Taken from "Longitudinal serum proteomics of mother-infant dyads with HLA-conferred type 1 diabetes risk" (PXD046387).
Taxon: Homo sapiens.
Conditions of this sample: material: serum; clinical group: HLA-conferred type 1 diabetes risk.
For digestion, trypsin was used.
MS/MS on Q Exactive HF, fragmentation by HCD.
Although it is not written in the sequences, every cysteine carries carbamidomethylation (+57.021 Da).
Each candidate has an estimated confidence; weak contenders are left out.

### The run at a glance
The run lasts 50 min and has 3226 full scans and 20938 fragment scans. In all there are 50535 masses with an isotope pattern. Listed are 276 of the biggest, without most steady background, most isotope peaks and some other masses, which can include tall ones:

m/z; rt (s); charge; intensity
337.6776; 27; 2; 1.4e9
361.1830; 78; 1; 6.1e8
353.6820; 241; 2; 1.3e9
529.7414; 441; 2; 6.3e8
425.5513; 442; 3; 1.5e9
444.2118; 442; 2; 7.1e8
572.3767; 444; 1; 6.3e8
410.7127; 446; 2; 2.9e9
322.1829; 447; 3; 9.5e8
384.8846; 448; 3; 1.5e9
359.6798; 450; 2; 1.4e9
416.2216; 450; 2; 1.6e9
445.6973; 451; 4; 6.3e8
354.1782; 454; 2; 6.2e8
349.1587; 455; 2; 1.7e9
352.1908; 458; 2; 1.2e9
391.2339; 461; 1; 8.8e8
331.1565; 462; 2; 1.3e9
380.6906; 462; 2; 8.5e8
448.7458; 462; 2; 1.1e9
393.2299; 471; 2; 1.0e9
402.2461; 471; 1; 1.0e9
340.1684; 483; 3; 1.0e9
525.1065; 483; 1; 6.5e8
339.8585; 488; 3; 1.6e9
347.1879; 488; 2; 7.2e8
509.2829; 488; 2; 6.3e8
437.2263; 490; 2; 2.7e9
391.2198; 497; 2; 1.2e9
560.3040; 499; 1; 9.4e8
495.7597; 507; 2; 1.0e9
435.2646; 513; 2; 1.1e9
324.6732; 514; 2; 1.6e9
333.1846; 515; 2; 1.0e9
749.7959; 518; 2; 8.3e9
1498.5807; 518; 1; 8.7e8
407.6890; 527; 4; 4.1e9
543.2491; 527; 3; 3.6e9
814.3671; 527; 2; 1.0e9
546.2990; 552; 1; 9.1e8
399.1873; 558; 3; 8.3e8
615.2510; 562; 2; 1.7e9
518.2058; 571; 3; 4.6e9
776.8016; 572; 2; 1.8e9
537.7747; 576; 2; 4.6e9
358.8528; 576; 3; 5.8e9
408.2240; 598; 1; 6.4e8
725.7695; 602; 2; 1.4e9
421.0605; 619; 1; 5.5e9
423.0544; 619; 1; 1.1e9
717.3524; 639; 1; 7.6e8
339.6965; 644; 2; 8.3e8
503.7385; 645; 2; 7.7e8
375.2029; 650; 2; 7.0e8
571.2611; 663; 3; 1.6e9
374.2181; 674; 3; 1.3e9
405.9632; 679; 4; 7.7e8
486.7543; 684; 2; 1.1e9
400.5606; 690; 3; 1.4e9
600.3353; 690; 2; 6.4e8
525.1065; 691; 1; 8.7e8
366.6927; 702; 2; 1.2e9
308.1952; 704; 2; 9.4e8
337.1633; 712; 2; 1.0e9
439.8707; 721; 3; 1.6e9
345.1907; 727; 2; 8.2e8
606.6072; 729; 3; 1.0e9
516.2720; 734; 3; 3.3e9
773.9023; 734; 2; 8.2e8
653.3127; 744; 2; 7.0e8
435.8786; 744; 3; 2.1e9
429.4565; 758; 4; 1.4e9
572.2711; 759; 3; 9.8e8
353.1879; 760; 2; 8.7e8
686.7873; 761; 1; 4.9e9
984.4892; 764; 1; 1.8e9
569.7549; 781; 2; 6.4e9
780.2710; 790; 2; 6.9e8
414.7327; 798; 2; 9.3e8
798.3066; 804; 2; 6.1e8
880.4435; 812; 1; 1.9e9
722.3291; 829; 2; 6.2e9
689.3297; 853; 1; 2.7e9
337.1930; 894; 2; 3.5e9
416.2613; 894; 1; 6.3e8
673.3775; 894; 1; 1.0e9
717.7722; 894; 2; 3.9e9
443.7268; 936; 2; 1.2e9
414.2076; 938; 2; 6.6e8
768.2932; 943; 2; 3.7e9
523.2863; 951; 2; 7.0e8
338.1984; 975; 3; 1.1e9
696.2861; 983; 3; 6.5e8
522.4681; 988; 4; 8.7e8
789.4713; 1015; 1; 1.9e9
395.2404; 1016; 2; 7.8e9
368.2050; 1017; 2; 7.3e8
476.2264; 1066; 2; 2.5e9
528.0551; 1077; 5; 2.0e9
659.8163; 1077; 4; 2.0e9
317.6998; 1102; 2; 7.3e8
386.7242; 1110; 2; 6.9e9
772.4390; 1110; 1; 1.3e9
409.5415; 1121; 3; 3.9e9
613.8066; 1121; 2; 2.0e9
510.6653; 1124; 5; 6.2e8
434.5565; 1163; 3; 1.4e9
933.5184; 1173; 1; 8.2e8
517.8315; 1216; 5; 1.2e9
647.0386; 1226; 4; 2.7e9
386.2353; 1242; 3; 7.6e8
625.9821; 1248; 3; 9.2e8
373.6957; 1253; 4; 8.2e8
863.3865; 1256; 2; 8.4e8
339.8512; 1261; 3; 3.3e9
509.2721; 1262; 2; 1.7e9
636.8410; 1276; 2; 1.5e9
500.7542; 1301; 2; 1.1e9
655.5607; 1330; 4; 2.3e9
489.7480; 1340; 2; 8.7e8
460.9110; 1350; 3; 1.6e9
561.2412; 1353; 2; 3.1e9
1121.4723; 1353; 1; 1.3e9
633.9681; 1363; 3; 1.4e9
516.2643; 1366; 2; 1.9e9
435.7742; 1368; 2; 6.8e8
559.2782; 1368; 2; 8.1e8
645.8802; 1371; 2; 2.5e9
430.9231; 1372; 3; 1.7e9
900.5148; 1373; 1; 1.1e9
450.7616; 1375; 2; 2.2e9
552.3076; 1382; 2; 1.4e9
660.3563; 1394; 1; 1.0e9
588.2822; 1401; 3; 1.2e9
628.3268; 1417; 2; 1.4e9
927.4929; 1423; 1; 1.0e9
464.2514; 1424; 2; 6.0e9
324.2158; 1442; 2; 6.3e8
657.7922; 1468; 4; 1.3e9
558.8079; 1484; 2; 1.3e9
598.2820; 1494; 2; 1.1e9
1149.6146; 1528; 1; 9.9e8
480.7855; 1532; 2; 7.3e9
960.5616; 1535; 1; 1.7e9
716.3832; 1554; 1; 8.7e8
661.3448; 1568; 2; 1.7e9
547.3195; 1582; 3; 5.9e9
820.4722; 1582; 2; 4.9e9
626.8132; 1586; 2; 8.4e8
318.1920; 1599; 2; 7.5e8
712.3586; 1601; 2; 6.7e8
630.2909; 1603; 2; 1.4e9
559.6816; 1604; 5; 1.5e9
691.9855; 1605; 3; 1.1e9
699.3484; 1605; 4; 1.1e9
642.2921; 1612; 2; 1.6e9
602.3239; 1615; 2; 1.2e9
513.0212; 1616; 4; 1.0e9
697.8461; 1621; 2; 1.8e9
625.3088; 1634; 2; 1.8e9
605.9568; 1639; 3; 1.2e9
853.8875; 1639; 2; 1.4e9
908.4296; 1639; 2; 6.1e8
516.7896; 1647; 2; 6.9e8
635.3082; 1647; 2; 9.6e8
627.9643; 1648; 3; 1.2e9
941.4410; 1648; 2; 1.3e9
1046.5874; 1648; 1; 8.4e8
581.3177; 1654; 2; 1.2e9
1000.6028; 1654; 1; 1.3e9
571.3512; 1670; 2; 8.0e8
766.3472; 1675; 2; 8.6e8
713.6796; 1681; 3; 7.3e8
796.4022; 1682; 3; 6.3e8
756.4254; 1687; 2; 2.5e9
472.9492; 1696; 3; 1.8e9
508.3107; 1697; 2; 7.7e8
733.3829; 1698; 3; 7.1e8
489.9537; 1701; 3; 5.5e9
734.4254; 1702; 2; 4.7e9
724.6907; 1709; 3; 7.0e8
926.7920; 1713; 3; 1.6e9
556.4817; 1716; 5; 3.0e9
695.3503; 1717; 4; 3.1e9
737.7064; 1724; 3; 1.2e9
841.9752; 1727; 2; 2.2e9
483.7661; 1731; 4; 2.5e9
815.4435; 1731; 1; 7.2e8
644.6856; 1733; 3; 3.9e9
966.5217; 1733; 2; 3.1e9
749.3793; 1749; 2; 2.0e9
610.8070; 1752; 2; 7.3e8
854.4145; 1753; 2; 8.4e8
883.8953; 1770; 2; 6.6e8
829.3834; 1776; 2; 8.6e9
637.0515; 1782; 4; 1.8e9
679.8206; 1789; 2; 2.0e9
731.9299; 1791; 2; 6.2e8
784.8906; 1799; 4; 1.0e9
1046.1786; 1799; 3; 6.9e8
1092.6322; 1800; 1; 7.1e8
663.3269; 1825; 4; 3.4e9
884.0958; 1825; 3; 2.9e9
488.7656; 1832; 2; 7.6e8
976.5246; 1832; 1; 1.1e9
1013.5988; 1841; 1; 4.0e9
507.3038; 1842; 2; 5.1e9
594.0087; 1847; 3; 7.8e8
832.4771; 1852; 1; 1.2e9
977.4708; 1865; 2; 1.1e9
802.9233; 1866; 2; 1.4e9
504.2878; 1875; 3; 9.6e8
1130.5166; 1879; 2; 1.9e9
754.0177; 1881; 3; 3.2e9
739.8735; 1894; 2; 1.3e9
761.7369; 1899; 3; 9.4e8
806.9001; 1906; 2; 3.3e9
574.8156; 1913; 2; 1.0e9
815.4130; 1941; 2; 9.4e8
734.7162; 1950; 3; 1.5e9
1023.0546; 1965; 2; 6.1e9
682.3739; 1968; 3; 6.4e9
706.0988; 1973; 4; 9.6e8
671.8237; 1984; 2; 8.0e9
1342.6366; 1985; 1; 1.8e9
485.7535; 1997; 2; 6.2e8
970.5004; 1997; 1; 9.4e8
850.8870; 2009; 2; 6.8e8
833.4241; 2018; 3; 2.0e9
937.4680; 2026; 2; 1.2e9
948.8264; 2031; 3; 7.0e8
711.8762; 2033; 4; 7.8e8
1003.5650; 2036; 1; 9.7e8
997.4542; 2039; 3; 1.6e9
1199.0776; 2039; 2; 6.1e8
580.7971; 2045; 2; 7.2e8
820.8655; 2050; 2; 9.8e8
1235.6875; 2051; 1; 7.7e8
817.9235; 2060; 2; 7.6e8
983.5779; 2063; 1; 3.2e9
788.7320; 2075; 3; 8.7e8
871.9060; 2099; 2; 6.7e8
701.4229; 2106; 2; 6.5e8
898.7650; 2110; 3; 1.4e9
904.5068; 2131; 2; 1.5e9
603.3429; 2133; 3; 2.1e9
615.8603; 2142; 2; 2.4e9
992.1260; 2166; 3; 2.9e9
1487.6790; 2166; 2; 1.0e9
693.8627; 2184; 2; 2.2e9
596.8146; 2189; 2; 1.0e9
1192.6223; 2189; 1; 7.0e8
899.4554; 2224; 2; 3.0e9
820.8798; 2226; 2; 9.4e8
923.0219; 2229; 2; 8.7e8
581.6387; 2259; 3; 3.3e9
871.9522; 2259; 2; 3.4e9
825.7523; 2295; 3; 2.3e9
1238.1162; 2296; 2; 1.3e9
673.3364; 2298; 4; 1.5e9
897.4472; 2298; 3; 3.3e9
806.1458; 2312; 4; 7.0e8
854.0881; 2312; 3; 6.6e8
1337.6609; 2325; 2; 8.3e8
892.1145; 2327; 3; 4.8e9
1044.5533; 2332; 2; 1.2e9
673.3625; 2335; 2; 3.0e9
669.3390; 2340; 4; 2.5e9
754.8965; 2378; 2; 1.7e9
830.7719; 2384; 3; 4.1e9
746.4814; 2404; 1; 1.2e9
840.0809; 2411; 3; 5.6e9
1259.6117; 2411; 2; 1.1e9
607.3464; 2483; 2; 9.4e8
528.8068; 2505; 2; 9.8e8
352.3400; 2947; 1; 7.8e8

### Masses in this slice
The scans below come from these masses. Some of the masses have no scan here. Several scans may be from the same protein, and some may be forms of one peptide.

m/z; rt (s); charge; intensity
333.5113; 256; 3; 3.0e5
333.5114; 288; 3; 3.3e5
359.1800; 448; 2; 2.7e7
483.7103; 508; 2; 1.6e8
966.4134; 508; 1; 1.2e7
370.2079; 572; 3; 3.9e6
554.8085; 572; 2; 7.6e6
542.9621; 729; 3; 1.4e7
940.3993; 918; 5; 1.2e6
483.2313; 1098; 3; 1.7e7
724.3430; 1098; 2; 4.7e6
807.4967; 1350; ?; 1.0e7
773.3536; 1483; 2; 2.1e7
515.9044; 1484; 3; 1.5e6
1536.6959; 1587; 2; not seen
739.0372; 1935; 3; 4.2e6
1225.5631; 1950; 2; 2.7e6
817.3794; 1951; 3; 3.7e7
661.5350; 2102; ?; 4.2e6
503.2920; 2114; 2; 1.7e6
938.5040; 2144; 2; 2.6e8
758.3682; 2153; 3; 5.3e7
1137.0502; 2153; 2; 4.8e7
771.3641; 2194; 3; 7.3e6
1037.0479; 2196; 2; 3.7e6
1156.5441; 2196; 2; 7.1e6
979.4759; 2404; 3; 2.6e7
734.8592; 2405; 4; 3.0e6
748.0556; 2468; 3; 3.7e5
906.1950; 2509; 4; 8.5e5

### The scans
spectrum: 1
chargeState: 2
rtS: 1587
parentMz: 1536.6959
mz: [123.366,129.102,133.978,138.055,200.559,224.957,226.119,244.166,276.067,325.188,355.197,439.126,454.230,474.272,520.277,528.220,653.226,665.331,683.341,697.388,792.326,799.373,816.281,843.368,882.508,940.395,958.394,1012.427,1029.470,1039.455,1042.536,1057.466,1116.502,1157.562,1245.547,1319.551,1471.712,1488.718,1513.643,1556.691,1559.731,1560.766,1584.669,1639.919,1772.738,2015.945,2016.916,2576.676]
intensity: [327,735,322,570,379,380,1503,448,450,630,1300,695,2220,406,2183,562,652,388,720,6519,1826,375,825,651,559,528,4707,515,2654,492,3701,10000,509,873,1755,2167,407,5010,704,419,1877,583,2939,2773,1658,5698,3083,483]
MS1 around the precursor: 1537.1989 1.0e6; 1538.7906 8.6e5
Ion assignments:
y1-H2O: 129.102
int(PQ): 226.119
y2: 244.166
int(CD): 276.067
int(VPQ): 325.188
y3-H2O: 355.197
int(DYC): 439.126
int(PQVE): 454.230
b4: 520.277
int(PQCAA): 528.220
b5-H2O: 665.331
b5: 683.341
y6: 697.388
b6: 843.368
y8: 882.508
b7-H2O: 940.395
b7: 958.394
a8: 1029.470
b8-H2O: 1039.455
y9: 1042.536
b8: 1057.466
y10: 1157.562
y13: 1488.718
b12: 1513.643
a13: 1556.691
b13: 1584.669
y18: 2015.945
What it could be: {"KLYDYCDVPQCAAPSFDCGKPQVEPK": "90%"}

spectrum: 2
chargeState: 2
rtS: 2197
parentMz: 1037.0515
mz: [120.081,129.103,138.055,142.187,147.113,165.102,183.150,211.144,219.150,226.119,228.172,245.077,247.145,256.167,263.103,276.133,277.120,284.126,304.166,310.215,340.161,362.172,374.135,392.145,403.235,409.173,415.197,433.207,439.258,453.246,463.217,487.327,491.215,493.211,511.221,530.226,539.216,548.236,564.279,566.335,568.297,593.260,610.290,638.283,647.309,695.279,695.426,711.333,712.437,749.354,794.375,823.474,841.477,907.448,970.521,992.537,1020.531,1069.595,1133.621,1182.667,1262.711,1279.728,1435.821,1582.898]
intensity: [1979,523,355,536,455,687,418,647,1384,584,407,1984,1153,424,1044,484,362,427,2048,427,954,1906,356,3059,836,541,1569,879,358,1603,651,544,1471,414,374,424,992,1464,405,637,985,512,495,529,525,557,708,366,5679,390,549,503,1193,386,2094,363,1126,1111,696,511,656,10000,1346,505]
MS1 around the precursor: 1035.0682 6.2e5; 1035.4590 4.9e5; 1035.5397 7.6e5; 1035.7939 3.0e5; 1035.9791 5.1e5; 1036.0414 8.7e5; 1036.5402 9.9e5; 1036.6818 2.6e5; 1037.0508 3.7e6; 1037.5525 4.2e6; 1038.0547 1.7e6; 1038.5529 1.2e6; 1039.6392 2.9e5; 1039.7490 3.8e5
Ion assignments: none made
What it could be: no peptide assigned

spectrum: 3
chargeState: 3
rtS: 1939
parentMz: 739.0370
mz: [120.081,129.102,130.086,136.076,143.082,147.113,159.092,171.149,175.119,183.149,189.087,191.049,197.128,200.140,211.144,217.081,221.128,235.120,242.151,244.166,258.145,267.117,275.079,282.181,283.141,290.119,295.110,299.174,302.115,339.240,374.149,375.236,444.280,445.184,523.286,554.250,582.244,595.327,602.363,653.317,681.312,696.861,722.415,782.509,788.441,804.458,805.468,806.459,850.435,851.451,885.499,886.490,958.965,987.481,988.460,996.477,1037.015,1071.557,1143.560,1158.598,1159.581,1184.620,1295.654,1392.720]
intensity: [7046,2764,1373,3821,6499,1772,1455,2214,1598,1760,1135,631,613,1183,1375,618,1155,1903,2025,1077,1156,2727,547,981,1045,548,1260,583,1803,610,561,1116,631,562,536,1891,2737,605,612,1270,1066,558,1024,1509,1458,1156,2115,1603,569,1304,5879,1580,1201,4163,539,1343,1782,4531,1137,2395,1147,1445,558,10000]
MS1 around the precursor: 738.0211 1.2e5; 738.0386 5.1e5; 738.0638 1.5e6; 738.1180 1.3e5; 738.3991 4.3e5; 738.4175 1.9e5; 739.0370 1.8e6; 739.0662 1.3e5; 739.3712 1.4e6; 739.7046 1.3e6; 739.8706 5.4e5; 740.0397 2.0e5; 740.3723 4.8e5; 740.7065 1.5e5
Ion assignments:
b1: 143.082
imm. W: 159.092
y1: 175.119
int(HP): 235.120
b2: 242.151
int(GGC): 275.079
b3: 299.174
int(VGGC): 374.149
y3: 375.236
y5: 602.363
y11++: 696.861
y6: 788.441
y14++: 850.435
y7: 885.499
y16++: 958.965
y17++: 987.481
y18++: 1037.015
y8: 1071.557
y9: 1158.598
y10: 1295.654
y11: 1392.720
What it could be: {"[Carbamyl]-VVGGCVAHPHSWPWQVSLR": "90%"}

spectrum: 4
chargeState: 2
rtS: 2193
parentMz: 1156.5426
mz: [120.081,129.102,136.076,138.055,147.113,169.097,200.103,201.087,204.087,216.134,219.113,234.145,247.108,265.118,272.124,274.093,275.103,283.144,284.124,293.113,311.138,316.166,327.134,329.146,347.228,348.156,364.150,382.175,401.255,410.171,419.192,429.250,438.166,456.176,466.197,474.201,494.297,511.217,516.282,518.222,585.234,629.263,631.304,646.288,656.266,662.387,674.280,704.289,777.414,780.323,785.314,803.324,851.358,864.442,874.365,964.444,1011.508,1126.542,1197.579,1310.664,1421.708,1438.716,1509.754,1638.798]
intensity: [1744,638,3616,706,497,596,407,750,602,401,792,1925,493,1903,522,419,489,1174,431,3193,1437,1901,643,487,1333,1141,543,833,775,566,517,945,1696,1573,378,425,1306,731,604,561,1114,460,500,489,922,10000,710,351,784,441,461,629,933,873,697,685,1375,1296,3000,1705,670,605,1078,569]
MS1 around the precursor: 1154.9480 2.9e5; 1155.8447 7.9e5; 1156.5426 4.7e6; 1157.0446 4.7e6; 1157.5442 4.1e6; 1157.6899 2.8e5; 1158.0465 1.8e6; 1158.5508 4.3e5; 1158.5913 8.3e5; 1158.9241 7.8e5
Ion assignments:
imm. F: 120.081
y1-H2O: 129.102
imm. Y: 136.076
y1: 147.113
int(PA): 169.097
int(AQ): 200.103
int(AE): 201.087
y2-H2O: 216.134
int(FA): 219.113
y2: 234.145
a2: 265.118
int(AEA): 272.124
b2-H2O: 275.103
int(YF-CO): 283.144
int(DPA): 284.124
b2: 293.113
int(YF): 311.138
int(PAF): 316.166
int(YY): 327.134
int(EAQ): 329.146
y3: 347.228
int(FAE): 348.156
int(YFA): 382.175
int(FAEA): 419.192
int(PAFI): 429.250
b3-H2O: 438.166
b3: 456.176
int(YYF): 474.201
y4: 494.297
int(YFAE): 511.217
int(PAFIS): 516.282
b4-H2O: 585.234
a5: 646.288
b5-H2O: 656.266
y6: 662.387
b5: 674.280
y7: 777.414
b6-H2O: 785.314
b6: 803.324
y8: 864.442
b7: 874.365
y9: 1011.508
y10: 1126.542
y11: 1197.579
y12: 1310.664
y13: 1438.716
y14: 1509.754
y15: 1638.798
What it could be: {"EYYFAEAQIADFSDPAFISK": "99%"}

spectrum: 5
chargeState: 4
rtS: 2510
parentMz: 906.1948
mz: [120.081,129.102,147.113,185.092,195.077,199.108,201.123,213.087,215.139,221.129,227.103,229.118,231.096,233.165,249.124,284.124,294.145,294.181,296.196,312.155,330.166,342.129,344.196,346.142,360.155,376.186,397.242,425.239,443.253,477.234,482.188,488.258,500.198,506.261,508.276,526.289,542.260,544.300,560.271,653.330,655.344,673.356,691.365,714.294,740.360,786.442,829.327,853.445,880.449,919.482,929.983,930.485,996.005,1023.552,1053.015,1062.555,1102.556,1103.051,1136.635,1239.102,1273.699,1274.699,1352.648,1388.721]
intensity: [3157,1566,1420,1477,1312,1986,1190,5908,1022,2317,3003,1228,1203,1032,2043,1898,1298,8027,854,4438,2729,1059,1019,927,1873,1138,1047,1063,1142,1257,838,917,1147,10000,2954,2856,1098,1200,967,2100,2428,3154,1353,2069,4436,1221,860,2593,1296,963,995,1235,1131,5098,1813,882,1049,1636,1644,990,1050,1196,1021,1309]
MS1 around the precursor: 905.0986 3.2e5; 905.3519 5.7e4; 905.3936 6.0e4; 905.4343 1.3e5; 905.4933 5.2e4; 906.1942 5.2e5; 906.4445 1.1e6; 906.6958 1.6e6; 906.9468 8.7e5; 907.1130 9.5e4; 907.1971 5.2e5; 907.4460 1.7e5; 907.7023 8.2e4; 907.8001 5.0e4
Ion assignments:
imm. F: 120.081
y1-H2O: 129.102
y1: 147.113
int(PE-CO): 199.108
int(TV): 201.123
b2-H2O: 213.087
int(LT): 215.139
int(TF-CO): 221.129
int(PE): 227.103
int(ID): 229.118
b2: 231.096
int(TF): 249.124
int(PEG): 284.124
y2: 294.181
b3-H2O: 312.155
b3: 330.166
int(DPE): 342.129
int(VDM): 346.142
int(FPD): 360.155
int(FID): 376.186
y11+++: 425.239
b4: 443.253
int(TFID): 477.234
int(PEGSE): 500.198
y4: 506.261
b5-H2O: 526.289
b5: 544.300
y5: 653.330
b6-H2O: 673.356
b6: 691.365
y6: 740.360
b7-H2O: 786.442
y7: 853.445
y15++: 880.449
b8: 919.482
y16++: 929.983
y16++ isotope: 930.485
y9: 1023.552
y18++: 1053.015
y19++: 1102.556
y19++ isotope: 1103.051
y10: 1136.635
y22++: 1239.102
y11: 1273.699
y11 isotope: 1274.699
y12: 1388.721
What it could be: {"ETVLTFIDPEGSEVDMVEEIDHIGIISFPDFK": "99%"}

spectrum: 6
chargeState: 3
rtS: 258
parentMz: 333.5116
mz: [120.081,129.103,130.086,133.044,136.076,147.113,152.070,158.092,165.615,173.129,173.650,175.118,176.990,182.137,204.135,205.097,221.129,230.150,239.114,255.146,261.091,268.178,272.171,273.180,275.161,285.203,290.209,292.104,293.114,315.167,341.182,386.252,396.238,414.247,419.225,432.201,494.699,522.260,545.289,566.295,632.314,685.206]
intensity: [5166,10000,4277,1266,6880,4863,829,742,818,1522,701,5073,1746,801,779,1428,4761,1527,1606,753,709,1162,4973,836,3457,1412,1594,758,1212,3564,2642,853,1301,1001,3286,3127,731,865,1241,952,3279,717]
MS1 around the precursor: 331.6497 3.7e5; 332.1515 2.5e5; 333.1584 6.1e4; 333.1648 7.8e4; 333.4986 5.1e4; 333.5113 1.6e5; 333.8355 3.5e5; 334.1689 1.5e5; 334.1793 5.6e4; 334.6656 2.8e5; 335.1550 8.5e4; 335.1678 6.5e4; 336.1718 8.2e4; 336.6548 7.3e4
Ion assignments:
imm. C(cam): 133.044
y1-NH3: 158.092
y1: 175.118
b2: 230.150
y2-NH3: 255.146
y2: 272.171
b5-H2O++: 275.161
y3: 432.201
y4: 545.289
y5: 632.314
What it could be: {"KTHSLCPR": "99%"}

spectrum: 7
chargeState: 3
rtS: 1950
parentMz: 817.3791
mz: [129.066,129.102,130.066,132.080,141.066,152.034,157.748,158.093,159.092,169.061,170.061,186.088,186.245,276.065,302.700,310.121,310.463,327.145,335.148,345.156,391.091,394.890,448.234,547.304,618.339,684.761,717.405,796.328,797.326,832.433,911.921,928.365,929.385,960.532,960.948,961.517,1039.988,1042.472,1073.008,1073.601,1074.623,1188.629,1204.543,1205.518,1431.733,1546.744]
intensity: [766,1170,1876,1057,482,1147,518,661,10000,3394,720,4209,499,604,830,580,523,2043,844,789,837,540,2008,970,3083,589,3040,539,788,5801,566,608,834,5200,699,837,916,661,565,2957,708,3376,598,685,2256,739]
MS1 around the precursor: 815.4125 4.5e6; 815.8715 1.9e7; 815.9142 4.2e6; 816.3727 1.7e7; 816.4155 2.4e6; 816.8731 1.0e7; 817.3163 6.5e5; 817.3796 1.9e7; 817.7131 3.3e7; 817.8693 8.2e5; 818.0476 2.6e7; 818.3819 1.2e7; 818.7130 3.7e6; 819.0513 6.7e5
Ion assignments:
a2: 158.093
imm. W: 159.092
b2-NH3: 169.061
b2: 186.088
int(CD): 276.065
int(WGT-H2O): 327.145
y2: 335.148
int(WGT): 345.156
int(CDD): 391.091
y3: 448.234
y4: 547.304
y5: 618.339
y6: 717.405
y7: 832.433
y8: 960.532
y16++: 960.948
y18++: 1039.988
y9: 1073.601
y10: 1188.629
y12: 1431.733
y13: 1546.744
What it could be: {"GQWGTVCDDGWDIKDVAVLCR": "99%"}

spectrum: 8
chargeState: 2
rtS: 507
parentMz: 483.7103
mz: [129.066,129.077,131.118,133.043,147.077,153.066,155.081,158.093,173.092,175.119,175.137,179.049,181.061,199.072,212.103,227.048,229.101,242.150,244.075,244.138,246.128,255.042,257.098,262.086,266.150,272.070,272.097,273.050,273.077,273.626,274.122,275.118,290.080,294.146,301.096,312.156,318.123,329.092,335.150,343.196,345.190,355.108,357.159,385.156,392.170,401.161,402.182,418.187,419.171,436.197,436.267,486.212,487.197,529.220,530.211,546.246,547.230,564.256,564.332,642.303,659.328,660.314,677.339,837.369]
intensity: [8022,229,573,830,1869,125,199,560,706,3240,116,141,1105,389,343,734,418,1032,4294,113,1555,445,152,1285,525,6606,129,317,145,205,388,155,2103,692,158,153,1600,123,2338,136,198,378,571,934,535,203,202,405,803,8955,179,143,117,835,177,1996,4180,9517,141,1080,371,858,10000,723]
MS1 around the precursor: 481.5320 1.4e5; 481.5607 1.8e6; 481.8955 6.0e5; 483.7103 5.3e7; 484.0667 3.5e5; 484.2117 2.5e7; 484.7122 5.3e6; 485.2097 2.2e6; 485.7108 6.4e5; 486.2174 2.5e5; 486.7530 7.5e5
Ion assignments:
imm. C(cam): 133.043
y1-NH3: 158.093
y1: 175.119
int(LQ): 242.150
int(CL-CO): 246.128
a2: 262.086
b2-H2O: 272.070
y4-H2O++: 273.626
int(CL): 274.122
b2: 290.080
y2-NH3: 318.123
y2: 335.150
int(LQT): 343.196
b3-H2O: 385.156
int(CLQ): 402.182
y3-H2O: 418.187
y3-NH3: 419.171
y3: 436.197
y4-H2O: 546.246
y4-NH3: 547.230
y4: 564.256
y5-H2O: 659.328
y5-NH3: 660.314
y5: 677.339
y6: 837.369
What it could be: {"ECLQTCR": "99%"}

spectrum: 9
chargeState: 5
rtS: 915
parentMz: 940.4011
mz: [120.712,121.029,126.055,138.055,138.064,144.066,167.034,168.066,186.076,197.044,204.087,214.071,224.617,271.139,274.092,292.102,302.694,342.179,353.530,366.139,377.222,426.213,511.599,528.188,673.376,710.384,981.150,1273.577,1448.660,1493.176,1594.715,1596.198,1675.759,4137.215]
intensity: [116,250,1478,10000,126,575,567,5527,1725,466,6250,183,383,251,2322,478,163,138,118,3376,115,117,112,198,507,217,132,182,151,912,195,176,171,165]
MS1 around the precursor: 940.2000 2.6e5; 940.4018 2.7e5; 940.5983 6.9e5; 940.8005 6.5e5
Ion assignments: none made
What it could be: unknown

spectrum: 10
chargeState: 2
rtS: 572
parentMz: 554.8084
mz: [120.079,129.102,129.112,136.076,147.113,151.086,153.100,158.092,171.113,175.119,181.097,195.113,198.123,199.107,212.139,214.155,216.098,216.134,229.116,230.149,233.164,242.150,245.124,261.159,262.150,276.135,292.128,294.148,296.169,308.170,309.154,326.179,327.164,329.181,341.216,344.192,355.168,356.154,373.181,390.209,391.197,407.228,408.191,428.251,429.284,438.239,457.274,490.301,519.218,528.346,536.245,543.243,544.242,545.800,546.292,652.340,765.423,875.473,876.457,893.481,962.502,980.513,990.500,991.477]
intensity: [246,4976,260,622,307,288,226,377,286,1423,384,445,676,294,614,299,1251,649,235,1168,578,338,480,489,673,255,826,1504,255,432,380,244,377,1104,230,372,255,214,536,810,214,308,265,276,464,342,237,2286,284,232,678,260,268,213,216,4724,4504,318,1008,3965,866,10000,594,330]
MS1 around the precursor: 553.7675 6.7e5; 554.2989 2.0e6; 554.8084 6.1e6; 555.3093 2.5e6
Ion assignments:
imm. R: 129.112
imm. Y: 136.076
y1-NH3: 158.092
y1: 175.119
b2-H2O: 198.123
b2-NH3: 199.107
int(QL-CO): 214.155
int(SQ): 216.098
b2: 216.134
int(QL): 242.150
y2-NH3: 245.124
y2: 262.150
int(YQ): 292.128
b3-H2O: 326.179
b3-NH3: 327.164
int(SQL): 329.181
int(QLV): 341.216
b3: 344.192
y3-NH3: 373.181
y3: 390.209
int(VYQ): 391.197
int(SQLV): 428.251
a4: 429.284
y7-H2O++: 438.239
b4: 457.274
y4-NH3: 536.245
precursor-H2O++: 545.800
precursor-NH3++: 546.292
y5: 652.340
y6: 765.423
y7-H2O: 875.473
y7-NH3: 876.457
y7: 893.481
y8-H2O: 962.502
y8: 980.513
What it could be: {"KSQLVYQSR": "99%"}

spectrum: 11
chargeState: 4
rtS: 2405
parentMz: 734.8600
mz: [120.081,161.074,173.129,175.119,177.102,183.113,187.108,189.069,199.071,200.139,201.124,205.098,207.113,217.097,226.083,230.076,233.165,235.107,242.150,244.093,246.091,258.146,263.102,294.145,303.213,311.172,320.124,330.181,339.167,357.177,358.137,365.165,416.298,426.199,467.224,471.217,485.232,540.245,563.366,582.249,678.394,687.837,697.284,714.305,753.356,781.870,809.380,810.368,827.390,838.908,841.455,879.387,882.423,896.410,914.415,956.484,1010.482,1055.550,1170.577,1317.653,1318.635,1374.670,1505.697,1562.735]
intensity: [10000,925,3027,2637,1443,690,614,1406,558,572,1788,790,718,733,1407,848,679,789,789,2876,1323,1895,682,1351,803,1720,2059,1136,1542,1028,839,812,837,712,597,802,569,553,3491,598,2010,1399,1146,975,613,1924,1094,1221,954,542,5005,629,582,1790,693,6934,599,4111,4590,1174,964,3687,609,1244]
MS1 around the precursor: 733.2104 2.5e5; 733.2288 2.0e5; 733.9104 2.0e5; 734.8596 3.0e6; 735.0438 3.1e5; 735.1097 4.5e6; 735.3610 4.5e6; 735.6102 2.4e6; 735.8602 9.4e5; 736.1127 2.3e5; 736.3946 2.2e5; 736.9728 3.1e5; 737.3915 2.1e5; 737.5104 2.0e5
Ion assignments:
imm. F: 120.081
int(GM-CO): 161.074
int(IS-CO): 173.129
y1: 175.119
int(GF-CO): 177.102
int(IS-H2O): 183.113
int(GM): 189.069
y3-NH3++: 200.139
int(IS): 201.124
int(GF): 205.098
int(FS-CO): 207.113
int(FS-H2O): 217.097
b2-H2O: 226.083
int(DN): 230.076
int(FS): 235.107
int(IQ): 242.150
b2: 244.093
int(GMG): 246.091
int(SLG): 258.146
int(FD): 263.102
y2: 303.213
int(GFD): 320.124
b3-H2O: 339.167
b3: 357.177
int(QDN): 358.137
y3: 416.298
b4-H2O: 467.224
int(NIQD): 471.217
b4: 485.232
y4: 563.366
b5-H2O: 582.249
y5: 678.394
y11++: 687.837
b6-NH3: 697.284
b6: 714.305
y12++: 753.356
y13++: 781.870
b7-H2O: 809.380
b7-NH3: 810.368
b7: 827.390
y6: 841.455
b8-H2O: 896.410
b8: 914.415
y7: 956.484
b9-NH3: 1010.482
y8: 1055.550
y9: 1170.577
y10: 1317.653
y12: 1505.697
b14: 1562.735
What it could be: {"ENIQDNISLFSLGMGFDVDYDFLKR": "99%"}

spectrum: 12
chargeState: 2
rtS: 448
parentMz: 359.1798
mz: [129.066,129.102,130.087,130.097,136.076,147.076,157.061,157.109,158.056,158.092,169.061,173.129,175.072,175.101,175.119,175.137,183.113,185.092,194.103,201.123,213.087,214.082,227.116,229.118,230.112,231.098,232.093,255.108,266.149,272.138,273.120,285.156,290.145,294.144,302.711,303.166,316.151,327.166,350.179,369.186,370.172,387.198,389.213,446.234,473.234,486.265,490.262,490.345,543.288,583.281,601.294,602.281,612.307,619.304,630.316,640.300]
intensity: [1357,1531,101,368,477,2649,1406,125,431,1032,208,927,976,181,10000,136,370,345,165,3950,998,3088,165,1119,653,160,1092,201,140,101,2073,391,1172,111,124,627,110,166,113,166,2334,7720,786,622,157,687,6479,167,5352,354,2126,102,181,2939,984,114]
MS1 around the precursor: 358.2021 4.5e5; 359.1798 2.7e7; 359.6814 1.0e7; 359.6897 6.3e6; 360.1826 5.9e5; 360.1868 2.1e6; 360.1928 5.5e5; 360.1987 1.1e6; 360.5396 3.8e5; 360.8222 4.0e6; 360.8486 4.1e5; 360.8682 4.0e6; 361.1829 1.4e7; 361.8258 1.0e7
Ion assignments:
a2: 147.076
b2-H2O: 157.061
y1-H2O: 157.109
y1-NH3: 158.092
b2: 175.072
y1: 175.119
int(PD-CO): 185.092
int(PD): 213.087
b3-H2O: 214.082
b3: 232.093
y2-H2O: 272.138
y2-NH3: 273.120
y2: 290.145
precursor-H2O++: 350.179
y3-H2O: 369.186
y3-NH3: 370.172
y3: 387.198
y4: 486.265
y5: 543.288
y6-H2O: 612.307
y6: 630.316
What it could be: {"SSGVPDR": "99%"}

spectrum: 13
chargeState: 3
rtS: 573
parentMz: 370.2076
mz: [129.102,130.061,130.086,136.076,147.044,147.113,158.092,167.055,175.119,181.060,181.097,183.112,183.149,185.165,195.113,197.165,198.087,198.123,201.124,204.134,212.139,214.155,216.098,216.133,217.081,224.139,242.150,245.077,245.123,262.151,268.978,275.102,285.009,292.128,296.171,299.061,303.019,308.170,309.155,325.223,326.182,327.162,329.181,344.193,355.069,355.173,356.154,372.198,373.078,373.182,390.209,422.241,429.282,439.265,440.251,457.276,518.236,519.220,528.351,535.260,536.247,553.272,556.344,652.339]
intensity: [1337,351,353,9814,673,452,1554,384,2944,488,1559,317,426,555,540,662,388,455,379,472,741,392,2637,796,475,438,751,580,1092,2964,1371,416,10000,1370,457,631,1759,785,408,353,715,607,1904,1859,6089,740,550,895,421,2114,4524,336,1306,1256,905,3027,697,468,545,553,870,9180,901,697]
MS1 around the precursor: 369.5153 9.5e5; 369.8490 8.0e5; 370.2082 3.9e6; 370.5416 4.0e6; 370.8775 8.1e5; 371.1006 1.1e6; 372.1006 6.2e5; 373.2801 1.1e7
Same neutral mass as scan 10, in a different charge state and at about the same time. Shared peaks include scan 10's b2, b3, b4, y1, y2, y3 and y5.
Ion assignments:
imm. Y: 136.076
y1-NH3: 158.092
y1: 175.119
int(SQ-H2O): 198.087
b2-H2O: 198.123
int(QL-CO): 214.155
int(SQ): 216.098
b2: 216.133
int(QL): 242.150
y2-NH3: 245.123
y2: 262.151
int(YQ): 292.128
b3-H2O: 326.182
b3-NH3: 327.162
int(SQL): 329.181
b3: 344.193
y3-H2O: 372.198
y3-NH3: 373.182
y3: 390.209
a4: 429.282
b4-H2O: 439.265
b4-NH3: 440.251
b4: 457.276
a5: 528.351
y4-H2O: 535.260
y4-NH3: 536.247
y4: 553.272
b5: 556.344
y5: 652.339
What it could be: {"KSQLVYQSR": "99%"}

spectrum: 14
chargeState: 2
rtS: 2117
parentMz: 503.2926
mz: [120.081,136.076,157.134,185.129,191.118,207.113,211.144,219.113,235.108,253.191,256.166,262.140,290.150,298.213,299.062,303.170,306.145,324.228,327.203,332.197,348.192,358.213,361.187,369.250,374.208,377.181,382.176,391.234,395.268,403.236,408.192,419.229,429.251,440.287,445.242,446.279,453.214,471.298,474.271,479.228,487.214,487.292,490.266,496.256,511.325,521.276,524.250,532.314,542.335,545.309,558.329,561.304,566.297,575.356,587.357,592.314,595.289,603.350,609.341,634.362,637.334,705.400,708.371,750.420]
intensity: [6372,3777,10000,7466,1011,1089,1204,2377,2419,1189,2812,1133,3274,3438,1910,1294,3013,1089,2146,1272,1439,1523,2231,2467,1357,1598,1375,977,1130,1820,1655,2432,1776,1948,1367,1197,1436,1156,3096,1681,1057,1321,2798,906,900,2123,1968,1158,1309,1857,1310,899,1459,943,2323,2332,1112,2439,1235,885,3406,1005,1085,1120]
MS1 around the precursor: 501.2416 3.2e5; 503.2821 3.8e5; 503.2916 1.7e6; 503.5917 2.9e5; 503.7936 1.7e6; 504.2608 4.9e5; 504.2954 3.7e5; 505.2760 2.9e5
Ion assignments:
imm. F: 120.081
a2: 157.134
b2: 185.129
b3: 298.213
int(ALF): 332.197
y3-NH3: 429.251
y3: 446.279
y4: 561.304
y5: 708.371
What it could be: {"IALFDKQK[Carbamyl]": "35%", "IALFDK[Carbamyl]QK": "20%"}

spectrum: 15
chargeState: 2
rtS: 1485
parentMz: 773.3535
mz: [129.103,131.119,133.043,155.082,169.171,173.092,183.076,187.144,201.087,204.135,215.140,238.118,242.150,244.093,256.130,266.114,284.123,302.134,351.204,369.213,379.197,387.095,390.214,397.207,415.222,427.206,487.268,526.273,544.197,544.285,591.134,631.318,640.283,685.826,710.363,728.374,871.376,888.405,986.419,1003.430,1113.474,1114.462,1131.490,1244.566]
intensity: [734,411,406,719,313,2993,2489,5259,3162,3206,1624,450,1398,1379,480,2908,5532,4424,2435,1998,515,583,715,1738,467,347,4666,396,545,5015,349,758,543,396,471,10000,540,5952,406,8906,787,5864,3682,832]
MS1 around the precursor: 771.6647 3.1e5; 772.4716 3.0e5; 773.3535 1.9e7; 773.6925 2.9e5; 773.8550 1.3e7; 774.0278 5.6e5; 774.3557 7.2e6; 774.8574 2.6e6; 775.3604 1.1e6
Ion assignments:
y1-H2O: 129.103
imm. C(cam): 133.043
int(GP): 155.082
a2: 173.092
b2-H2O: 183.076
int(TL-CO): 187.144
b2: 201.087
y2: 204.135
int(TL): 215.140
int(LQ): 242.150
int(QD): 244.093
b3-H2O: 284.123
b3: 302.134
y3: 390.214
b4-H2O: 397.207
b4: 415.222
y4: 487.268
y5: 544.285
y6: 631.318
y7-H2O: 710.363
y7: 728.374
y8-NH3: 871.376
y8: 888.405
y9: 1003.430
y10-H2O: 1113.474
y10-NH3: 1114.462
y10: 1131.490
y11: 1244.566
What it could be: {"EATLQDCPSGPWGK": "99%"}

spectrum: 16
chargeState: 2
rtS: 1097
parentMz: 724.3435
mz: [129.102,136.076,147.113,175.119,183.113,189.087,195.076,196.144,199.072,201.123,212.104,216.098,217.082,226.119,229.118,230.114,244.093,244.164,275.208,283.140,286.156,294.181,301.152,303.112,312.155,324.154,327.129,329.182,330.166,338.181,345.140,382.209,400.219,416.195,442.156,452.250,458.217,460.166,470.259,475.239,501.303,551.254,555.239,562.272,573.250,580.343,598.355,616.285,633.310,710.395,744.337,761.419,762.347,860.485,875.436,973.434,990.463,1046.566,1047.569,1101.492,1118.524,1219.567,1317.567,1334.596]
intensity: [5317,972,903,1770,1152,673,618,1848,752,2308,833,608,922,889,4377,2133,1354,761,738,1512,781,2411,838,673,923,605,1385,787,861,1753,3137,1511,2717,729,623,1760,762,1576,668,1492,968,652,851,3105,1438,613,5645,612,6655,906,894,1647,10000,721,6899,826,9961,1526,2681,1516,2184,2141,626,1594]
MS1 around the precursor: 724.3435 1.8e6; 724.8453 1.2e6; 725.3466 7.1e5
Ion assignments:
imm. Y: 136.076
y1: 175.119
int(DT-CO): 189.087
int(DT-H2O): 199.072
a2: 201.123
int(TQ-H2O): 212.104
int(QD-CO): 216.098
int(DT): 217.082
b2: 229.118
int(TQ): 230.114
int(QD): 244.093
b3-H2O: 312.155
int(DTQ-H2O): 327.129
b3: 330.166
y2: 338.181
int(DTQ): 345.140
int(DTQD): 460.166
y3: 475.239
y9-NH3++: 551.254
b5-H2O: 555.239
y4: 562.272
b5: 573.250
y5-NH3: 616.285
y5: 633.310
y6-H2O: 744.337
y6: 762.347
y7: 875.436
y8: 990.463
y9-NH3: 1101.492
y9: 1118.524
y10: 1219.567
y11-NH3: 1317.567
y11: 1334.596
What it could be: {"IDTQDIEASHYR": "99%"}

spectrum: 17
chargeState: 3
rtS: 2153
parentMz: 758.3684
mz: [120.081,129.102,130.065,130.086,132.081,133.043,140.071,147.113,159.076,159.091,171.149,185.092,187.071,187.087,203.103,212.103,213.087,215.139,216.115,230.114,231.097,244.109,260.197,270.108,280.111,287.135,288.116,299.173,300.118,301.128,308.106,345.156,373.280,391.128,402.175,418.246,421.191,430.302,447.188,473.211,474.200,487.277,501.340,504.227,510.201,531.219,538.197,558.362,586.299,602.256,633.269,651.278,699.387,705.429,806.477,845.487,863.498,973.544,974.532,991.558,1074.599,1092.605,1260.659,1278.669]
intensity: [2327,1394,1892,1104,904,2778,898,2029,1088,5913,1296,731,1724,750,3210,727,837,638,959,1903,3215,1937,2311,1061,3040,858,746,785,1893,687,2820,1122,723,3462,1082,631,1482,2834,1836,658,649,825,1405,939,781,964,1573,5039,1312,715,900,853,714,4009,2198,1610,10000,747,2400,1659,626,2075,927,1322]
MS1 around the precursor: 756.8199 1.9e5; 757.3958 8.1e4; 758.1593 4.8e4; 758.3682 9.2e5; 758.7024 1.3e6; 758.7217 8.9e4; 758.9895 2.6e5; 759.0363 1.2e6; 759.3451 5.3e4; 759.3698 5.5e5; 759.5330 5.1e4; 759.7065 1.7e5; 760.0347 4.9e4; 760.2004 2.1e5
Ion assignments:
imm. F: 120.081
y1-H2O: 129.102
y1-NH3: 130.086
imm. C(cam): 133.043
y1: 147.113
int(TG): 159.076
imm. W: 159.091
int(GE): 187.071
a2: 203.103
int(TQ-H2O): 212.103
b2-H2O: 213.087
int(IT): 215.139
int(GW-CO): 216.115
int(TQ): 230.114
b2: 231.097
int(GW): 244.109
y2: 260.197
int(CF-CO): 280.111
int(TQG): 287.135
int(GAGL): 299.173
int(GWG): 301.128
int(CF): 308.106
int(TGW): 345.156
y3: 373.280
b3: 391.128
int(TGWG): 402.175
int(CFI): 421.191
y4: 430.302
int(WGET): 474.200
y10-H2O++: 487.277
y5: 501.340
a4: 510.201
b4: 538.197
y6: 558.362
b5-H2O: 633.269
b5: 651.278
y7: 705.429
y8: 806.477
y9-H2O: 845.487
y9: 863.498
y10-H2O: 973.544
y10-NH3: 974.532
y10: 991.558
y11-H2O: 1074.599
y11: 1092.605
y13-H2O: 1260.659
y13: 1278.669
What it could be: {"TECFITGWGETQGTFGAGLLK": "99%"}

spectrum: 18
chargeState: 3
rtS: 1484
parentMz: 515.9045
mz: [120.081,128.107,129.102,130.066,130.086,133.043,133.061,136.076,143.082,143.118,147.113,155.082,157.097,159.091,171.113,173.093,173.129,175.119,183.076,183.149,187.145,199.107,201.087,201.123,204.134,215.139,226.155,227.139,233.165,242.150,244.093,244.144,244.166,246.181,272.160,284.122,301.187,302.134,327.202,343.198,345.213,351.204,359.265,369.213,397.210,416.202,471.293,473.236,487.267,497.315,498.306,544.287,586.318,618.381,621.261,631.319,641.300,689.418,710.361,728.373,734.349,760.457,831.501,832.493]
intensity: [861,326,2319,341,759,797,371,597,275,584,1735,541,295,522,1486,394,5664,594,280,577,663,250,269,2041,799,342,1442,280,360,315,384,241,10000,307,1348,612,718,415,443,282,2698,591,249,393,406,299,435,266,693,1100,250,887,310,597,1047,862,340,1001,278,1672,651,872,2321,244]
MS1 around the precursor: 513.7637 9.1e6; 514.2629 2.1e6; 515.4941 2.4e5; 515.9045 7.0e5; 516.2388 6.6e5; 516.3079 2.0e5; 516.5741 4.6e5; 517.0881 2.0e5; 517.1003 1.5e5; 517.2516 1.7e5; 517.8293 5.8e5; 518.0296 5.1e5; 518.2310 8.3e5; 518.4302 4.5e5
Same neutral mass as scan 15, in a different charge state and at about the same time. Recurring here: scan 15's b2, b3, y2, y4, y5, y6 and y7.
Ion assignments:
y1-H2O: 129.102
y1-NH3: 130.086
imm. C(cam): 133.043
y1: 147.113
imm. W: 159.091
a2: 173.093
b2-H2O: 183.076
b2: 201.087
y2: 204.134
b3-H2O: 284.122
b3: 302.134
b4-H2O: 397.210
y4: 487.267
y5: 544.287
y6: 631.319
y7-H2O: 710.361
y7: 728.373
What it could be: {"EATLQDCPSGPWGK": "99%"}

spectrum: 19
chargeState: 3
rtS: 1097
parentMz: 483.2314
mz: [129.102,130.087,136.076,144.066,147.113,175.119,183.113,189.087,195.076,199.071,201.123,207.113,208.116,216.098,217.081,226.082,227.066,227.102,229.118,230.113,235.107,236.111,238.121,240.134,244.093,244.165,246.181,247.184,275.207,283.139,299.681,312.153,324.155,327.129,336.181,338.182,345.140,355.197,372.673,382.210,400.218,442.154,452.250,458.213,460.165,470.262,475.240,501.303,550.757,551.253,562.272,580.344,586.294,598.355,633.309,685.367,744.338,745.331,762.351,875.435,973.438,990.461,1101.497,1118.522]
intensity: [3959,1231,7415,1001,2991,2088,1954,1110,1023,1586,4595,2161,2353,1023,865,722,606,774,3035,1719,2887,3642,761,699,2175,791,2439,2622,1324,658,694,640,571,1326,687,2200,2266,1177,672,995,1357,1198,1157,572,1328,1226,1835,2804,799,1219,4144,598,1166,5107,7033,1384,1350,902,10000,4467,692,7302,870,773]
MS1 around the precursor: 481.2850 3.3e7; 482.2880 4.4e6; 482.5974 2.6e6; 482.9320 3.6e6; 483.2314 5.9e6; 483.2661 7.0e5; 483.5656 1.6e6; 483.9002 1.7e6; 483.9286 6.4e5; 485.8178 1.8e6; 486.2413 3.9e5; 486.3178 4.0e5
Same neutral mass as scan 16, at another charge and at about the same time. The peaks in common include scan 16's y2, y3, y4, y5, y6, y7, y8 and y9.
Ion assignments:
imm. Y: 136.076
y1: 175.119
int(DT-CO): 189.087
int(DT-H2O): 199.071
a2: 201.123
int(QD-CO): 216.098
int(DT): 217.081
b2: 229.118
int(TQ): 230.113
y3++: 238.121
int(QD): 244.093
b3-H2O: 312.153
int(DTQ-H2O): 327.129
y2: 338.182
int(DTQ): 345.140
y6-H2O++: 372.673
y3-NH3: 458.213
int(DTQD): 460.165
y3: 475.240
y9-H2O++: 550.757
y9-NH3++: 551.253
y4: 562.272
y5: 633.309
y6-H2O: 744.338
y6-NH3: 745.331
y6: 762.351
y7: 875.435
b9: 973.438
y8: 990.461
y9-NH3: 1101.497
y9: 1118.522
What it could be: {"IDTQDIEASHYR": "99%"}
Another precursor seems to contribute: GDKVWVYPPEKK, 3+, precursor 482.60. Ions: y1 147.113, y2 275.207, b4 400.218, y4 501.303, b5 586.294, y5 598.355, b6 685.367

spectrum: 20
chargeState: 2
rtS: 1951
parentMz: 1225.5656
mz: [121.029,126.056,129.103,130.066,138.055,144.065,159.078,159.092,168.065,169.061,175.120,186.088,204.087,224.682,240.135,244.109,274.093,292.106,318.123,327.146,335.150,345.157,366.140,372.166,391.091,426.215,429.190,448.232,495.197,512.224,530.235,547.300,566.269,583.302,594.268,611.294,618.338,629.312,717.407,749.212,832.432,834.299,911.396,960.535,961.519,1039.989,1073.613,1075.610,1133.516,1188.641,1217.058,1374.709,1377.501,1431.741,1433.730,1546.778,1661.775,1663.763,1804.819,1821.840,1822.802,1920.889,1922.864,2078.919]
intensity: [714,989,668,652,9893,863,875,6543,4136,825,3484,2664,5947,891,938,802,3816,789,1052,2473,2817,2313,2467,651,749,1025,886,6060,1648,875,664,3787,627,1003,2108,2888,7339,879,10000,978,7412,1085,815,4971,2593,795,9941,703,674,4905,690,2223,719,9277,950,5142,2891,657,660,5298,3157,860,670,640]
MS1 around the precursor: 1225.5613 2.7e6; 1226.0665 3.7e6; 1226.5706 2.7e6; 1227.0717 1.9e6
Same neutral mass as scan 7, at another charge and at about the same time. Recurring here: that scan's y5, y6, y7, y8, y9, y10, y12 and y18++.
Ion assignments:
int(GT): 159.078
imm. W: 159.092
b2-NH3: 169.061
y1: 175.120
b2: 186.088
int(WG): 244.109
y2-NH3: 318.123
int(WGT-H2O): 327.146
y2: 335.150
int(WGT): 345.157
b3: 372.166
int(CDD): 391.091
b4: 429.190
y3: 448.232
b5-H2O: 512.224
b5: 530.235
y4: 547.300
b6-H2O: 611.294
y5: 618.338
b6: 629.312
y6: 717.407
y7: 832.432
y8: 960.535
y18++: 1039.989
y9: 1073.613
y10: 1188.641
precursor-NH3++: 1217.058
y11: 1374.709
b12: 1377.501
y12: 1431.741
y13: 1546.778
y14: 1661.775
y15-NH3: 1804.819
y15: 1821.840
y16: 1920.889
What it could be: {"GQWGTVCDDGWDIKDVAVLCR": "99%"}

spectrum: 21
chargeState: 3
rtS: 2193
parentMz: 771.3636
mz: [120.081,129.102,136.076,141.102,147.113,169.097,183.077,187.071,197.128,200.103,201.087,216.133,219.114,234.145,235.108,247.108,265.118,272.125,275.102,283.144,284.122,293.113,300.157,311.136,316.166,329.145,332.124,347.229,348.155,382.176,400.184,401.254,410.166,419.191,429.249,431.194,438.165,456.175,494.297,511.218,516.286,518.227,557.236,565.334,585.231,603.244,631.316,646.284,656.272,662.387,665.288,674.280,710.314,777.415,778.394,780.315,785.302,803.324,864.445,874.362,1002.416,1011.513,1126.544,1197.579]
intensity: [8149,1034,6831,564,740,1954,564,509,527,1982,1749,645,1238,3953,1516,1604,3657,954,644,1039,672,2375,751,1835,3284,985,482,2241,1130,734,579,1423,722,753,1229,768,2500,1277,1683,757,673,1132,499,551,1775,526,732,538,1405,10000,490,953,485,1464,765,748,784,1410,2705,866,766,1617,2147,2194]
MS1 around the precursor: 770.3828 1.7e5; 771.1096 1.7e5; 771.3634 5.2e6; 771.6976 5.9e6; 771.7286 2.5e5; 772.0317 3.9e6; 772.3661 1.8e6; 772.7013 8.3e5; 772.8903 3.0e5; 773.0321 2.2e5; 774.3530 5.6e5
The same neutral mass as scan 4, in a different charge state and at about the same time. Shared peaks include that scan's y3, y4, y6, y7, y8, y9, y10 and y11.
Ion assignments:
imm. F: 120.081
y1-H2O: 129.102
imm. Y: 136.076
int(PA-CO): 141.102
y1: 147.113
int(PA): 169.097
int(AE-H2O): 183.077
int(AD): 187.071
int(AQ): 200.103
int(AE): 201.087
y2-H2O: 216.133
int(FA): 219.114
y2: 234.145
int(FS): 235.108
a2: 265.118
int(AEA): 272.125
b2-H2O: 275.102
int(YF-CO): 283.144
int(DPA): 284.122
b2: 293.113
int(IAD): 300.157
int(YF): 311.136
int(PAF): 316.166
int(EAQ): 329.145
y3: 347.229
int(FAE): 348.155
int(YFA): 382.176
int(AEAQ): 400.184
int(FAEA): 419.191
int(PAFI): 429.249
int(DPAF): 431.194
b3-H2O: 438.165
b3: 456.175
y4: 494.297
int(YFAE): 511.218
y5: 565.334
b4-H2O: 585.231
b4: 603.244
a5: 646.284
b5-H2O: 656.272
y6: 662.387
b5: 674.280
y7: 777.415
b6: 803.324
y8: 864.445
b7: 874.362
b8: 1002.416
y9: 1011.513
y10: 1126.544
y11: 1197.579
What it could be: {"EYYFAEAQIADFSDPAFISK": "99%"}

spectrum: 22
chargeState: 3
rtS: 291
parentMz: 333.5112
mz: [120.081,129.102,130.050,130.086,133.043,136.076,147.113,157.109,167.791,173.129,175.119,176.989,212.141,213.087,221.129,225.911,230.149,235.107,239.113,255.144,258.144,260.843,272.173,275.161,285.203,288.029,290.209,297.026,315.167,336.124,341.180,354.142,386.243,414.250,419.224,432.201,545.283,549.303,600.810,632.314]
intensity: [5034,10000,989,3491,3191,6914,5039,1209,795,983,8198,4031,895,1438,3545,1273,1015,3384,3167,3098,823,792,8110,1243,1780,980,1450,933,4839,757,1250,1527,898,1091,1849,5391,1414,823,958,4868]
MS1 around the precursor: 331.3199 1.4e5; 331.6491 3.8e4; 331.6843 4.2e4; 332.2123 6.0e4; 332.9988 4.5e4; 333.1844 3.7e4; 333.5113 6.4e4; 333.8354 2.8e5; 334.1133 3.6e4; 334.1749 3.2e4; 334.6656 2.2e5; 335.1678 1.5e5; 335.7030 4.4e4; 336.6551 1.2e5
The same precursor as scan 6. Recurring here: that scan's b2, y1, y2, y3, y4 and y5.
Ion assignments:
imm. C(cam): 133.043
y1-H2O: 157.109
y1: 175.119
b2-H2O: 212.141
b2: 230.149
y2-NH3: 255.144
y2: 272.173
b5-H2O++: 275.161
y3: 432.201
y4: 545.283
y5: 632.314
What it could be: {"KTHSLCPR": "99%"}

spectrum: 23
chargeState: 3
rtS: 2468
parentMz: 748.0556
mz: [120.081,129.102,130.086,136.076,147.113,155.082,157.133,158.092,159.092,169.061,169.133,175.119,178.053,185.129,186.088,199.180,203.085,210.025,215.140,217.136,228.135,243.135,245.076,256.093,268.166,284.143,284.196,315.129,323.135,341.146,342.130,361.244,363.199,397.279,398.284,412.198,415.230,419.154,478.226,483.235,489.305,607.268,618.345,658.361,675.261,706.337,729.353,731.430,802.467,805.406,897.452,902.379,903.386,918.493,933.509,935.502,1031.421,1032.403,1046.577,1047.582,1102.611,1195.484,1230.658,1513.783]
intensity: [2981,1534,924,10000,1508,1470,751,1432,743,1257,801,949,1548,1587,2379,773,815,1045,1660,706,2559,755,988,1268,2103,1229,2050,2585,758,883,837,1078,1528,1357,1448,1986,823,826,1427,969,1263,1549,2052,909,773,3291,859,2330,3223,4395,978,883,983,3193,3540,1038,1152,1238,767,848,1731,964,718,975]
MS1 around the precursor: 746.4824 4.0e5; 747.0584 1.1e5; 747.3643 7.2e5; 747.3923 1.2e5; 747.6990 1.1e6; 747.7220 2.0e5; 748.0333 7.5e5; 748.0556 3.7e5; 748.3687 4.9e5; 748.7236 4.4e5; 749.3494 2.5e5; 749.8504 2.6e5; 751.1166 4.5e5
Ion assignments:
imm. F: 120.081
a2: 158.092
imm. W: 159.092
b2-NH3: 169.061
y1: 175.119
b2: 186.088
int(PGL): 268.166
b3: 315.129
y3: 363.199
int(ALIV): 397.279
int(PWQ): 412.198
y4: 478.226
int(PWQA): 483.235
y5: 607.268
y6: 706.337
b7: 729.353
y7: 805.406
y8: 918.493
y10: 1102.611
y11: 1230.658
What it could be: {"NAEPGLFPWQALIVVEDTSR": "99%"}

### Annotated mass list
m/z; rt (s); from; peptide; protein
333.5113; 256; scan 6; KTHSLCPR; APOC4
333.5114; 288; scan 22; KTHSLCPR; APOC4
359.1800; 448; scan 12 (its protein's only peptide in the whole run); SSGVPDR; IGLV8-61 (rests on one peptide)
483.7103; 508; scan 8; ECLQTCR; AMBP
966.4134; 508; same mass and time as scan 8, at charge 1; ECLQTCR; AMBP
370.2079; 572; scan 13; KSQLVYQSR; LGALS3BP
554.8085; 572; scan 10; KSQLVYQSR; LGALS3BP
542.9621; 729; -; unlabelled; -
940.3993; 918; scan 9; unlabelled; -
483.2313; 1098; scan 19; IDTQDIEASHYR; C5
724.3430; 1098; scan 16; IDTQDIEASHYR; C5
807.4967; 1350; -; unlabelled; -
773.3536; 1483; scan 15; EATLQDCPSGPWGK; CD5L
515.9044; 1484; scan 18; EATLQDCPSGPWGK; CD5L
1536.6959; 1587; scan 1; KLYDYCDVPQCAAPSFDCGKPQVEPK; PLG
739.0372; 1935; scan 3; [Carbamyl]-VVGGCVAHPHSWPWQVSLR; PLG
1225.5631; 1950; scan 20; GQWGTVCDDGWDIKDVAVLCR; CD5L
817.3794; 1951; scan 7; GQWGTVCDDGWDIKDVAVLCR; CD5L
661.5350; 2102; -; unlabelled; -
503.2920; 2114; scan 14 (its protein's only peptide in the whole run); IALFDKQK[Carbamyl] (only a guess); COL28A1, if the peptide is right (rests on one peptide)
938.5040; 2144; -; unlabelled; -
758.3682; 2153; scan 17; TECFITGWGETQGTFGAGLLK; PLG
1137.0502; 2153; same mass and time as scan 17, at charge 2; TECFITGWGETQGTFGAGLLK; PLG
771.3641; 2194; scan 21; EYYFAEAQIADFSDPAFISK; SERPIND1
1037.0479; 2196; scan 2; unlabelled; -
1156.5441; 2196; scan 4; EYYFAEAQIADFSDPAFISK; SERPIND1
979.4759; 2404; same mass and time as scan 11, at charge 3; ENIQDNISLFSLGMGFDVDYDFLKR; ITIH2
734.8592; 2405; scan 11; ENIQDNISLFSLGMGFDVDYDFLKR; ITIH2
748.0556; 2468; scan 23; NAEPGLFPWQALIVVEDTSR; MASP1
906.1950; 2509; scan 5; ETVLTFIDPEGSEVDMVEEIDHIGIISFPDFK; C5

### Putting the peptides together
- Scans 1, 3 and 17: 3 peptides of Plasminogen (PLG, P00747). These scans cover residues 550-575, 581-599 and 697-717 of its 810 residues.
- Scans 5, 16 and 19: 2 peptides of Complement C5 (C5, P01031). These scans cover residues 158-189 and 1381-1392 of its 1676 residues.
- Scans 7, 15, 18 and 20: 2 peptides of CD5 antigen-like (CD5L, O43866). These scans cover residues 43-63 and 212-225 of its 347 residues.